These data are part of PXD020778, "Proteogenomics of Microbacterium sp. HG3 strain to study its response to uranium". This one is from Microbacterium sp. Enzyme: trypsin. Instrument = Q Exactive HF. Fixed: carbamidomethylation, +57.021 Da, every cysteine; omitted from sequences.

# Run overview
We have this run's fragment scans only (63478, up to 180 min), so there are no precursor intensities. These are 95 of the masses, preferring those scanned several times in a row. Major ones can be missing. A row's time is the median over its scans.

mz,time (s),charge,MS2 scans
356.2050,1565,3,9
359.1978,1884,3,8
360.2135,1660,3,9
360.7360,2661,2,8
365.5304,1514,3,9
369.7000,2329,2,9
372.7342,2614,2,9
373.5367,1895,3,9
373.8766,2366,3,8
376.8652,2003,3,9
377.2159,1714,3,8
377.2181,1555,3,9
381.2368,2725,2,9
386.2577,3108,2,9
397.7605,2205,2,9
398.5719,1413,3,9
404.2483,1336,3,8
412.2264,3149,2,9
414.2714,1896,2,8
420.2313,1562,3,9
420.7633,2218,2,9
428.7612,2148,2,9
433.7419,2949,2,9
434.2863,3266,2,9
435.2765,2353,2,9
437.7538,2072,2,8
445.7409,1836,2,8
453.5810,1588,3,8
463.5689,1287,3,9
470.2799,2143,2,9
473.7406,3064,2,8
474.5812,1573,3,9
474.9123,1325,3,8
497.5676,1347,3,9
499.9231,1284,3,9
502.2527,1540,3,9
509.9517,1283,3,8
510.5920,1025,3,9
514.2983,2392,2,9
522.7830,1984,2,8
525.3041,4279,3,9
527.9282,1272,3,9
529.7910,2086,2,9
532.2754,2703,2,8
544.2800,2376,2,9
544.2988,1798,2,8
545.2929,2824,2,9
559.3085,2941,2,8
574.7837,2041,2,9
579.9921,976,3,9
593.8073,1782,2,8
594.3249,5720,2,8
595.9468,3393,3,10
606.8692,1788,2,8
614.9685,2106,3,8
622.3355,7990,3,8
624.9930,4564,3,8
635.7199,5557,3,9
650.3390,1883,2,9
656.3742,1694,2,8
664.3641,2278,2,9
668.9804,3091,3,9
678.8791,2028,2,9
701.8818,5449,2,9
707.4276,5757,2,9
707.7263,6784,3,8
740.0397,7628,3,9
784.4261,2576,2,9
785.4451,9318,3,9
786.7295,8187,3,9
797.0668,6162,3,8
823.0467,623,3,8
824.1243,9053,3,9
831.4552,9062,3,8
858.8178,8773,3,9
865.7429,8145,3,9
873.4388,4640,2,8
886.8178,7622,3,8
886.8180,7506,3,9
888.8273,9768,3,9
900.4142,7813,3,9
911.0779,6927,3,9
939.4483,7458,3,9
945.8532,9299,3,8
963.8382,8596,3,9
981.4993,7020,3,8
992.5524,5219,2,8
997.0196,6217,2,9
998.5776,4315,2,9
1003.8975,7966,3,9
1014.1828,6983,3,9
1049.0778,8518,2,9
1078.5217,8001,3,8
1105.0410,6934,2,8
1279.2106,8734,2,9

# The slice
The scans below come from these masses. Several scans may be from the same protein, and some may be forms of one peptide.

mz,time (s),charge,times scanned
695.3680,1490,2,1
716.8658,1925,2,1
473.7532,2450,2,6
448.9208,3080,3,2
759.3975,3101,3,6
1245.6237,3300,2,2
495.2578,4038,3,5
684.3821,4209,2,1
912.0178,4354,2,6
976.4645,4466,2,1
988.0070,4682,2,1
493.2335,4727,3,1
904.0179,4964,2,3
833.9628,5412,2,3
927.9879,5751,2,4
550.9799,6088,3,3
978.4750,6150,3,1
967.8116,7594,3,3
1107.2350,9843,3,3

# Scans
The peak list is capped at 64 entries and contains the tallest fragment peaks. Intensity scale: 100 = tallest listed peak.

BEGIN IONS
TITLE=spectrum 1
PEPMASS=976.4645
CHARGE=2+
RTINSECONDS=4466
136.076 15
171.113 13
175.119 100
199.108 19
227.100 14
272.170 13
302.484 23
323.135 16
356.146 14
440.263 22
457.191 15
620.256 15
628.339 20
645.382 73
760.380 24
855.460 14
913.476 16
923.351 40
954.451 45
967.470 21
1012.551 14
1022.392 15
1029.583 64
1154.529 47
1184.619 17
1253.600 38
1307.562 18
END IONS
Peak labels: Imm-Y = 136.076, a2 = 171.113, y1 = 175.119, b2 = 199.108, internal PEE = 356.146, b4 = 457.191, b5 = 620.256, y5 = 645.382, y8-NH3 = 913.476, b8 = 923.351, precursor-H2O^2 = 967.470, y9-NH3 = 1012.551, y9 = 1029.583, y11-NH3 = 1184.619, b12 = 1307.562
ID: TPEEYMGDVIGDLNSRR (90%)
Protein: Elongation factor G (fusA, A0A4Y4B0X9, Microbacterium maritypicum)

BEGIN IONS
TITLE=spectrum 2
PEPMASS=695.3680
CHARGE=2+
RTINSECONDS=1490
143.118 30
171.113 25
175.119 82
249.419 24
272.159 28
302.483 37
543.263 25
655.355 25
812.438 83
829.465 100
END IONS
Peak labels: a2 = 143.118, b2 = 171.113, y1 = 175.119, b3 = 272.159, b6-H2O = 543.263, y8-NH3 = 812.438, y8 = 829.465
ID: GLTASMPGSSAVRR (90%)

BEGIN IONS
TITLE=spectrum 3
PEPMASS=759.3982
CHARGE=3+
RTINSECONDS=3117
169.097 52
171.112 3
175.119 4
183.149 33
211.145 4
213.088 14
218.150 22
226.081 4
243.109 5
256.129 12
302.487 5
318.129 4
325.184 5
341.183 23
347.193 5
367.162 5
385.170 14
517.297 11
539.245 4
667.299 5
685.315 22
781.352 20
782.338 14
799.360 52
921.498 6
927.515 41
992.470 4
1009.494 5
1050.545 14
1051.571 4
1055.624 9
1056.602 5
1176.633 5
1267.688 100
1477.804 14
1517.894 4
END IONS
Peak labels: none
ID: no confident match

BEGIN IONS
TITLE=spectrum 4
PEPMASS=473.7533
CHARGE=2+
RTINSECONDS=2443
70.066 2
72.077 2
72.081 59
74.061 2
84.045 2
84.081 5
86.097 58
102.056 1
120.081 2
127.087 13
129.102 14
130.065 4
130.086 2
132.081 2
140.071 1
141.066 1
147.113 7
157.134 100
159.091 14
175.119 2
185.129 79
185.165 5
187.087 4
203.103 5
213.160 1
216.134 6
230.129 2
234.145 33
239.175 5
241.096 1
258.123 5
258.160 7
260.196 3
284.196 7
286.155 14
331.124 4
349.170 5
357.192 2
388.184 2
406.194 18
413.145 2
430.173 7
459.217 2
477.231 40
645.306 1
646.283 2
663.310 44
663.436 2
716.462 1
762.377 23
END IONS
Peak labels: Imm-V = 72.081, Imm-K-NH3 = 84.081, Imm-L/I = 86.097, y1-H2O = 129.102, y1-NH3 = 130.086, y1 = 147.113, a2 = 157.134, Imm-W = 159.091, b2 = 185.129, internal LV-CO = 185.165, internal LV = 213.160, y2-H2O = 216.134, internal WA-CO = 230.129, y2 = 234.145, internal WA = 258.123, internal VW-CO = 258.160, b3 = 284.196, internal VW = 286.155, internal AGDS = 331.124, y3 = 349.170, internal VWA = 357.192, y4-H2O = 388.184, y4 = 406.194, internal WAGD = 430.173, y5-H2O = 459.217, y5 = 477.231, y6-NH3 = 646.283, y6 = 663.310, y7 = 762.377
ID: ALVWAGDSK (99%)
Protein: Elongation factor G (fusA, A0A4Y4B0X9, Microbacterium maritypicum)

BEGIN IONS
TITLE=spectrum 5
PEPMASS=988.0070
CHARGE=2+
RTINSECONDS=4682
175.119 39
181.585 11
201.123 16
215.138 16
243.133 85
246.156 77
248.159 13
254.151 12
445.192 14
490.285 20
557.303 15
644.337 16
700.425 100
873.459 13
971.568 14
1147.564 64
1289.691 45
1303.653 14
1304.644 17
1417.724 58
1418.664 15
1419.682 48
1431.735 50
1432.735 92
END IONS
Peak labels: y1 = 175.119, internal VT = 201.123, a2 = 215.138, b2 = 243.133, y2 = 246.156, y5 = 557.303, y6 = 644.337, y11 = 1147.564, y13 = 1303.653, b14 = 1417.724, y14 = 1418.664
ID: IEVTLDGVSSTVESPVDAR isolated at M+1 (90%)

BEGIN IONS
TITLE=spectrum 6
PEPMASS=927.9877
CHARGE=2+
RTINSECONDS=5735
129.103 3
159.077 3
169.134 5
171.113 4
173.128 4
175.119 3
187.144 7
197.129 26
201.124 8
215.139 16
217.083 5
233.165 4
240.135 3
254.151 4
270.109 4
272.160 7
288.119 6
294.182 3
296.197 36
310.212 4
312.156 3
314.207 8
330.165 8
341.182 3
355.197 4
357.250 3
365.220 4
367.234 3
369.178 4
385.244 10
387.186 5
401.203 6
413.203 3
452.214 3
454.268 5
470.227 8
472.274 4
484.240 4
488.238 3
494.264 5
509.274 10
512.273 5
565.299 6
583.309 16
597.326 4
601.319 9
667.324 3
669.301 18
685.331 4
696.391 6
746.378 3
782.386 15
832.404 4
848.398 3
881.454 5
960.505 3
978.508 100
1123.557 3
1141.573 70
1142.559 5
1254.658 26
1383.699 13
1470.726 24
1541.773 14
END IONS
Peak labels: y1-H2O = 129.103, internal AS = 159.077, internal VA = 171.113, internal TV-CO = 173.128, a2 = 187.144, b2-H2O = 197.129, internal TV = 201.124, b2 = 215.139, internal SE = 217.083, internal TVA-H2O = 254.151, internal ASE-H2O = 270.109, internal TVA = 272.160, internal ASE = 288.119, y2 = 294.182, b3-H2O = 296.197, internal PVL = 310.212, internal SEI-H2O = 312.156, b3 = 314.207, internal SEI = 330.165, a4 = 357.250, y3 = 365.220, b4-H2O = 367.234, b4 = 385.244, internal VASE = 387.186, internal ASEI = 401.203, b5-H2O = 454.268, b5 = 472.274, y5 = 509.274, b6-H2O = 583.309, b6 = 601.319, y6 = 669.301, b7-H2O = 696.391, y7 = 782.386, y8 = 881.454, y9-H2O = 960.505, y9 = 978.508, y10-H2O = 1123.557, y10 = 1141.573, y11 = 1254.658, y12 = 1383.699, y13 = 1470.726, y14 = 1541.773
ID: LTVASEIYPVLCGSAFK (99%)
Protein: Elongation factor G (fusA, A0A4Y4B0X9, Microbacterium maritypicum)

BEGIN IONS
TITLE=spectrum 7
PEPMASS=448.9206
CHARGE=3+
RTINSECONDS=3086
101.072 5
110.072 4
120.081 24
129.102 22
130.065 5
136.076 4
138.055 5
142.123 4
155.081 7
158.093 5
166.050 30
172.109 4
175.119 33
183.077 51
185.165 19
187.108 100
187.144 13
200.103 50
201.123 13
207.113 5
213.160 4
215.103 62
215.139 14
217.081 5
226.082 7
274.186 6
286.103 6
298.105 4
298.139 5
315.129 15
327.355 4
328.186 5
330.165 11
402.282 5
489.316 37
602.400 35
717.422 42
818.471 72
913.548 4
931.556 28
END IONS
Peak labels: Imm-Q = 101.072, y1-NH3 = 158.093, a2 = 172.109, y1 = 175.119, b2-NH3 = 183.077, internal VL-CO = 185.165, internal DV-CO = 187.108, internal LT-CO = 187.144, b2 = 200.103, internal LS = 201.123, internal VL = 213.160, internal DV = 215.103, internal LT = 215.139, internal TD = 217.081, y2 = 274.186, b3-NH3 = 298.105, b3 = 315.129, internal DVL = 328.186, internal LTD = 330.165, y3 = 402.282, y4 = 489.316, y5 = 602.400, y6 = 717.422, y7 = 818.471, y8-H2O = 913.548, y8 = 931.556
ID: AQDVLTDLSKVR (99%)
Protein: Elongation factor G (fusA, A0A4Y4B0X9, Microbacterium maritypicum)

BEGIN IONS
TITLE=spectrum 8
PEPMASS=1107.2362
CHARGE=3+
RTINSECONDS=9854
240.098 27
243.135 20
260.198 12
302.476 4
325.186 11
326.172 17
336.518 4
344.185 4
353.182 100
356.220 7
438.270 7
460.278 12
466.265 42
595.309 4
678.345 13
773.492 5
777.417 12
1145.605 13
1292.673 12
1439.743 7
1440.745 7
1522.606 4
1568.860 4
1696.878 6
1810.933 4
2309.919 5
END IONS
Peak labels: b2 = 240.098, internal LE = 243.135, y2 = 260.198, a3 = 325.186, b3 = 353.182, internal LLE = 356.220, a4 = 438.270, y4 = 460.278, b4 = 466.265, b5 = 595.309, b6-H2O = 678.345, b7-H2O = 777.417, y11 = 1145.605, y12 = 1292.673, y13 = 1439.743, y13 M+1 = 1440.745, y15 = 1696.878
ID: (-17.03)-QQLLETVAETDDALLEKFFGGEELTVAEIK (90%)
Protein: Elongation factor G (fusA, A0A4Y4B0X9, Microbacterium maritypicum)

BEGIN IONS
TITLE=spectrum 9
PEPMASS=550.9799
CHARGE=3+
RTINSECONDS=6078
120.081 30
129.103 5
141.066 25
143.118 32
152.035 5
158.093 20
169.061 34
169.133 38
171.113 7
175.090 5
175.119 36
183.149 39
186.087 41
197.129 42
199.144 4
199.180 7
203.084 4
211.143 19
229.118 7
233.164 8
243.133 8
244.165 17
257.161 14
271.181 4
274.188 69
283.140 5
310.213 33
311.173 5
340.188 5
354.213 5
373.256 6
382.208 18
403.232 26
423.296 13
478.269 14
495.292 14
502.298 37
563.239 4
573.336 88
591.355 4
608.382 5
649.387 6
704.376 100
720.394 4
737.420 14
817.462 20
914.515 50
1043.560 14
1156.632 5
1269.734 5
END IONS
Peak labels: internal AV-CO = 143.118, a2 = 158.093, b2-NH3 = 169.061, internal PV-CO = 169.133, internal AV = 171.113, internal MA-CO = 175.090, y1 = 175.119, internal PL-CO = 183.149, b2 = 186.087, internal PV = 197.129, internal MA = 203.084, internal PL = 211.143, internal VE = 229.118, internal LE = 243.133, y2-NH3 = 257.161, y2 = 274.188, b3 = 283.140, internal PVL = 310.213, internal NPV = 311.173, internal LEP = 340.188, a4 = 354.213, b4 = 382.208, y3 = 403.232, internal PVLL = 423.296, b5-NH3 = 478.269, b5 = 495.292, y4 = 502.298, y5 = 573.336, b6-NH3 = 591.355, b6 = 608.382, y6 = 704.376, b7-NH3 = 720.394, b7 = 737.420, y7 = 817.462, y8 = 914.515, y9 = 1043.560, y10 = 1156.632, y11 = 1269.734
ID: ANPVLLEPLMAVEVR (99%)
Protein: Elongation factor G (fusA, A0A4Y4B0X9, Microbacterium maritypicum)

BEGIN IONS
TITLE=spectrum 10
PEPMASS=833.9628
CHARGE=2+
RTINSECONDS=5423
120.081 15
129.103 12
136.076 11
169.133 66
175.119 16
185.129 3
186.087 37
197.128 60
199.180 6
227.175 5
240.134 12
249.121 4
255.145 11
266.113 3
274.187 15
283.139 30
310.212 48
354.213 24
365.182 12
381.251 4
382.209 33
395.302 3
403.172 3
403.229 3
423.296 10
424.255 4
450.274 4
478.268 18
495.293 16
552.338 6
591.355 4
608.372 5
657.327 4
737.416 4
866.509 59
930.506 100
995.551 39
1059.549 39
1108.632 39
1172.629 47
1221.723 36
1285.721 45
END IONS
Against scan 9, this peptide measures about 15.99 Da heavier. Shared peaks include that scan's b3, b4, b5, b6, b7, y1, y2 and y3. Moved by the same mass: that scan's y8 to 930.506, y9 to 1059.549, y10 to 1172.629, y11 to 1285.721.
Peak labels: internal PV-CO = 169.133, y1 = 175.119, b2 = 186.087, internal PV = 197.128, internal LL-CO = 199.180, internal LL = 227.175, a3 = 255.145, b3-NH3 = 266.113, y2 = 274.187, b3 = 283.139, internal PVL = 310.212, a4 = 354.213, b4-NH3 = 365.182, b4 = 382.209, y3 = 403.229, internal PVLL = 423.296, internal NPVL = 424.255, b5-NH3 = 478.268, b5 = 495.293, internal PVLLE = 552.338, b6-NH3 = 591.355, b6 = 608.372, internal PLM(+15.99)AVE = 657.327, b7 = 737.416, y8-CH4SO = 866.509, y8 = 930.506, y9-CH4SO = 995.551, y9 = 1059.549, y10-CH4SO = 1108.632, y10 = 1172.629, y11-CH4SO = 1221.723, y11 = 1285.721
ID: ANPVLLEPLM(+15.99)AVEVR (99%)
Protein: Elongation factor G (fusA, A0A4Y4B0X9, Microbacterium maritypicum)

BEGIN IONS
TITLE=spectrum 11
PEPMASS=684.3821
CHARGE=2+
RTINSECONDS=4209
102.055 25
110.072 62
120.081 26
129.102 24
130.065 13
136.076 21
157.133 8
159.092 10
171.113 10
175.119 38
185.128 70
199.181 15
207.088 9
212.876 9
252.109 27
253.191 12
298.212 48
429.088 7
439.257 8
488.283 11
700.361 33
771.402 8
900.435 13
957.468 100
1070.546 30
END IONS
Peak labels: Imm-E = 102.055, a2 = 157.133, internal IG = 171.113, y1 = 175.119, b2 = 185.128, b3 = 298.212, y4 = 488.283, y6 = 700.361, y7 = 771.402, y8 = 900.435, y9 = 957.468, y10 = 1070.546
ID: LALIGEAPDIAER (99%)

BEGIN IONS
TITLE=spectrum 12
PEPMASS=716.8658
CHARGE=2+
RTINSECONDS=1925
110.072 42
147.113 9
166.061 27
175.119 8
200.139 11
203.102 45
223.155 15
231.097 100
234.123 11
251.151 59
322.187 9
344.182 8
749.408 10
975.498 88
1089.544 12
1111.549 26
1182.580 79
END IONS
Peak labels: y1 = 147.113, a2 = 203.102, b2 = 231.097, b3 = 344.182, y7 = 749.408, y9 = 975.498, y10 = 1089.544
ID: TELNPETGQ(+0.98)TTIK (80%); else other (20%)
Protein: Elongation factor G (fusA, A0A4Y4B0X9, Microbacterium maritypicum), if the peptide is right

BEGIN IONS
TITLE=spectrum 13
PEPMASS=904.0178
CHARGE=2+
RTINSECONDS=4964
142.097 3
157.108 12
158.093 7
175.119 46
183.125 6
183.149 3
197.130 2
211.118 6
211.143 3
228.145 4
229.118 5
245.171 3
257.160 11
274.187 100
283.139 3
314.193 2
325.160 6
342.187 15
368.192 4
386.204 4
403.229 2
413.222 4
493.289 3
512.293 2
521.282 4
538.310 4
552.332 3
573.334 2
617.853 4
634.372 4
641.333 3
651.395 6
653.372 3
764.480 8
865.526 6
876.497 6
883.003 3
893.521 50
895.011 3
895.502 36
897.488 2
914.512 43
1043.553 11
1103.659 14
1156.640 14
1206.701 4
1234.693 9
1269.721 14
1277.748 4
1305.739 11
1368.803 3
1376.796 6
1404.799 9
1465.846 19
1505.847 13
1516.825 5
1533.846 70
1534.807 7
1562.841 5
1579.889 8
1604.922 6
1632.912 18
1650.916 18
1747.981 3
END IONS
Against scan 9, this peptide measures about 156.10 Da heavier. The peaks in common include that scan's y1, y2, y3, y5, y8, y9, y10 and y11. Shifted by that mass: scan 9's b2 to 342.187 (b3 here), b4 to 538.310 (b5 here), b5 to 651.395 (b6 here), b6 to 764.480 (b7 here), b7 to 893.521 (b8 here).
Peak labels: y1-H2O = 157.108, y1-NH3 = 158.093, y1 = 175.119, internal PL-CO = 183.149, internal PV = 197.130, b2-NH3 = 211.118, internal PL = 211.143, b2 = 228.145, internal VE = 229.118, y2-NH3 = 257.160, y2 = 274.187, internal ANP = 283.139, a3 = 314.193, b3-NH3 = 325.160, b3 = 342.187, y3-NH3 = 386.204, y3 = 403.229, internal PLMA = 413.222, internal PLMAV = 512.293, b5-NH3 = 521.282, b5 = 538.310, b10^2 = 552.332, y5 = 573.334, b11^2 = 617.853, b6-NH3 = 634.372, internal PLMAVE = 641.333, b6 = 651.395, b12^2 = 653.372, b7 = 764.480, a8 = 865.526, b8-NH3 = 876.497, b8 = 893.521, precursor-H2O^2 = 895.011, precursor-NH3^2 = 895.502, y8-NH3 = 897.488, y8 = 914.512, y9 = 1043.553, b10 = 1103.659, y10 = 1156.640, a11 = 1206.701, b11 = 1234.693, y11 = 1269.721, a12 = 1277.748, b12 = 1305.739, y12 = 1368.803, b13 = 1404.799, y13 = 1465.846, a14 = 1505.847, b14-NH3 = 1516.825, b14 = 1533.846, y14 = 1579.889, a15 = 1604.922, b15 = 1632.912, y15 = 1650.916
ID: RANPVLLEPLMAVEVR (99%)
Protein: Elongation factor G (fusA, A0A4Y4B0X9, Microbacterium maritypicum)

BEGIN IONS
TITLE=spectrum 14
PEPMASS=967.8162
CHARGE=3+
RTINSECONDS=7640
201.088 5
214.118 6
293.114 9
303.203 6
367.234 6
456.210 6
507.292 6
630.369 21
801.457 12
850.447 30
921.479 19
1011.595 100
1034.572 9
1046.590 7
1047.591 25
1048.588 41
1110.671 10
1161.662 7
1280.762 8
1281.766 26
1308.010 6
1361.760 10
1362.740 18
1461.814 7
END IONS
Peak labels: b2 = 293.114, y3 = 303.203, y6 = 630.369, y8 = 850.447, y9 = 921.479, y10 = 1034.572
ID: EYIGSIDAGFQDAMNVGVLAGYPMVGVK (60%); else other (40%)
Protein: Elongation factor G (fusA, A0A4Y4B0X9, Microbacterium maritypicum), if the peptide is right

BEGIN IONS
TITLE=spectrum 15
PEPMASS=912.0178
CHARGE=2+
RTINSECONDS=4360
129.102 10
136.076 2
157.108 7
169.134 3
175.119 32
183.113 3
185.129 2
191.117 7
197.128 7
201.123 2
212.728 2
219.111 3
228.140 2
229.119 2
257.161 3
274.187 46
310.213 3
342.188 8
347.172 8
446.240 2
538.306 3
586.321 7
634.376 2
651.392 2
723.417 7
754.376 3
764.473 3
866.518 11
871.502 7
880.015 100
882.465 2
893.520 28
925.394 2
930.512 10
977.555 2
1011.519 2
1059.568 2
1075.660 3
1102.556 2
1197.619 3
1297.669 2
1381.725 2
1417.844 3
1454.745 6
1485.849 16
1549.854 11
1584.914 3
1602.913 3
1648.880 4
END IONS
Compared with scan 13, the neutral mass is about 16.00 Da heavier. Shared peaks include scan 13's b3, b5, b6, b7, b8, y1 and y2. Moved by the same mass: that scan's b14 to 1549.854, b15 to 1648.880, y8 to 930.512, y9 to 1059.568.
Peak labels: y1-H2O = 157.108, y1 = 175.119, y2-NH3 = 257.161, y2 = 274.187, internal PVL = 310.213, b3 = 342.188, b5 = 538.306, b6-NH3 = 634.376, b6 = 651.392, b7 = 764.473, precursor-CH4SO^2 = 880.015, b8 = 893.520, y8 = 930.512, y9 = 1059.568, y13-CH4SO = 1417.844, b14-CH4SO = 1485.849, b14 = 1549.854, b15-CH4SO = 1584.914, y15-CH4SO = 1602.913, b15 = 1648.880
ID: RANPVLLEPLM(+15.99)AVEVR (90%)
Protein: Elongation factor G (fusA, A0A4Y4B0X9, Microbacterium maritypicum)

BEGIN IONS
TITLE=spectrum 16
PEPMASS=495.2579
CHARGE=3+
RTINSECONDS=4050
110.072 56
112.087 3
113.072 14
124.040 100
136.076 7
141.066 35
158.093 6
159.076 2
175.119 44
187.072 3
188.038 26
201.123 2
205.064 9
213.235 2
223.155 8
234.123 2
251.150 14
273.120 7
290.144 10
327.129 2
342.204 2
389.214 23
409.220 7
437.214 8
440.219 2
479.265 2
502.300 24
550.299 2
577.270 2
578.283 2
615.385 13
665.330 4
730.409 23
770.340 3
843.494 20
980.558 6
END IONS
Peak labels: Imm-H = 110.072, Imm-R-NH3 = 112.087, b2-CH4SO = 141.066, y1-NH3 = 158.093, internal GE-CO = 159.076, y1 = 175.119, internal GE = 187.072, b2 = 205.064, internal LH-CO = 223.155, internal LH = 251.150, y2-NH3 = 273.120, y2 = 290.144, b4-CH4SO = 327.129, internal LDI = 342.204, y3 = 389.214, internal GELH = 437.214, internal LHLD = 479.265, y4 = 502.300, b6-CH4SO = 577.270, y5 = 615.385, y6 = 730.409, y7 = 843.494, y8 = 980.558
ID: GM(+15.99)GELHLDILVDR (99%)
Protein: Elongation factor G (fusA, A0A4Y4B0X9, Microbacterium maritypicum)

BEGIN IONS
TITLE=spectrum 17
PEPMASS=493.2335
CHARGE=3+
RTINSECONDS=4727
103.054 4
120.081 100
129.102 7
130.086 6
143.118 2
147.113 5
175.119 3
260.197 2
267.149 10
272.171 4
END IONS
Peak labels: Imm-F = 120.081, y1-H2O = 129.102, y1-NH3 = 130.086, y1 = 147.113, y2 = 260.197, a2 = 267.149
ID: FFGGEELTVAEIK and a calcium ion in place of two protons (+37.947 Da), position not fixed by the fragments (40%); else other (60%)
Protein: Elongation factor G (fusA, A0A4Y4B0X9, Microbacterium maritypicum), if the peptide is right

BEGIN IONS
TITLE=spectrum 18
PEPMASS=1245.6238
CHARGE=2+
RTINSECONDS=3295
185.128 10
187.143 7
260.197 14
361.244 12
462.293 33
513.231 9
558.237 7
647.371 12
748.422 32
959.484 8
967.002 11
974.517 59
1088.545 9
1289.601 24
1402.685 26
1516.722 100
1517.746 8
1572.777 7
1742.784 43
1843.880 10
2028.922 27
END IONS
Peak labels: b2 = 185.128, y2 = 260.197, y3 = 361.244, y4 = 462.293, internal PETGQ = 513.231, b5 = 558.237, y6 = 647.371, y7 = 748.422, y17^2 = 967.002, y9 = 974.517, y10 = 1088.545, b11 = 1289.601, b12 = 1402.685, b13 = 1516.722, b16 = 1843.880, b18 = 2028.922
ID: LAEEDPTFRTELNPETGQTTIK (90%)
Protein: Elongation factor G (fusA, A0A4Y4B0X9, Microbacterium maritypicum)

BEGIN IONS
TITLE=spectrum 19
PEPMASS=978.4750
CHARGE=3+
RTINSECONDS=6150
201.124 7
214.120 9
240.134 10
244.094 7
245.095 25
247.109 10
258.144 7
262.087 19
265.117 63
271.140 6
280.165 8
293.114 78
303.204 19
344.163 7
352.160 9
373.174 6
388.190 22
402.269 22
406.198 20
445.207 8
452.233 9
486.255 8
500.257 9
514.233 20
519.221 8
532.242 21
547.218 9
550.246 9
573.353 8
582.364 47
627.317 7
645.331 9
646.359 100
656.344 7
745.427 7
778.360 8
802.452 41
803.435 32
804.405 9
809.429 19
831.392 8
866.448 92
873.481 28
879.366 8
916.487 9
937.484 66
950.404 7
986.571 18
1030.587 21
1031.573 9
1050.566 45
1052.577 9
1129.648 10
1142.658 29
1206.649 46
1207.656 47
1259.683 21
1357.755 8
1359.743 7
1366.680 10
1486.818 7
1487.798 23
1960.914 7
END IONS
Peak labels: internal SI = 201.124, internal NV = 214.120, internal IGS-H2O = 240.134, internal QD = 244.094, internal PM(+15.99) = 245.095, internal M(+15.99)V = 247.109, internal IGS = 258.144, internal M(+15.99)N = 262.087, a2 = 265.117, internal NVG = 271.140, b2 = 293.114, y3 = 303.204, internal PM(+15.99)V = 344.163, internal GSID = 373.174, b3-H2O = 388.190, y4 = 402.269, b3 = 406.198, b4-H2O = 445.207, internal PM(+15.99)VGV = 500.257, b5-H2O = 532.242, b5 = 550.246, y6-CH4SO = 582.364, b6-H2O = 645.331, y6 = 646.359, y7-CH4SO = 745.427, b7 = 778.360, y8-CH4SO = 802.452, y7 = 809.429, b8-H2O = 831.392, y8 = 866.448, y9-CH4SO = 873.481, y9 = 937.484, y10-CH4SO = 986.571, y10 = 1050.566, y12-CH4SO = 1142.658, y12 = 1206.649, y12 M+1 = 1207.656
ID: EYIGSIDAGFQDAM(+15.99)NVGVLAGYPM(+15.99)VGVK (90%)
Protein: Elongation factor G (fusA, A0A4Y4B0X9, Microbacterium maritypicum)

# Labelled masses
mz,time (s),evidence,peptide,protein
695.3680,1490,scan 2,GLTASMPGSSAVRR,-
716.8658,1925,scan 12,TELNPETGQ(+0.98)TTIK (uncertain),"fusA, if the peptide is right"
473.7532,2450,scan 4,ALVWAGDSK,fusA
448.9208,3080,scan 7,AQDVLTDLSKVR,fusA
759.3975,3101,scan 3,unassigned,-
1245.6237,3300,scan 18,LAEEDPTFRTELNPETGQTTIK,fusA
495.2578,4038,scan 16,GM(+15.99)GELHLDILVDR,fusA
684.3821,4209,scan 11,LALIGEAPDIAER,-
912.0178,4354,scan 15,RANPVLLEPLM(+15.99)AVEVR,fusA
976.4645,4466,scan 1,TPEEYMGDVIGDLNSRR,fusA
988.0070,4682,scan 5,IEVTLDGVSSTVESPVDAR isolated at M+1,-
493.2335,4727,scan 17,"FFGGEELTVAEIK, carrying a calcium ion in place of two protons (+37.947 Da) at an undetermined site (only a guess)","fusA, if the peptide is right"
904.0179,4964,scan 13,RANPVLLEPLMAVEVR,fusA
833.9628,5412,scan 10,ANPVLLEPLM(+15.99)AVEVR,fusA
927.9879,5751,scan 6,LTVASEIYPVLCGSAFK,fusA
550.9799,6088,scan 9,ANPVLLEPLMAVEVR,fusA
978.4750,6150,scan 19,EYIGSIDAGFQDAM(+15.99)NVGVLAGYPM(+15.99)VGVK,fusA
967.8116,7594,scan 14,EYIGSIDAGFQDAMNVGVLAGYPMVGVK (uncertain),"fusA, if the peptide is right"
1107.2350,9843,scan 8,(-17.03)-QQLLETVAETDDALLEKFFGGEELTVAEIK,fusA

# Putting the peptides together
- Scans 1, 4, 6, 7, 8, 9, 10, 13, 15, 16, 18 and 19: 10 peptides of Elongation factor G (fusA, A0A4Y4B0X9, Microbacterium maritypicum). These scans cover residues 2-13, 185-193, 220-249, 255-271, 438-472, 547-574 and 606-638 of its 704 residues. Scans 12, 14 and 17 may belong here too.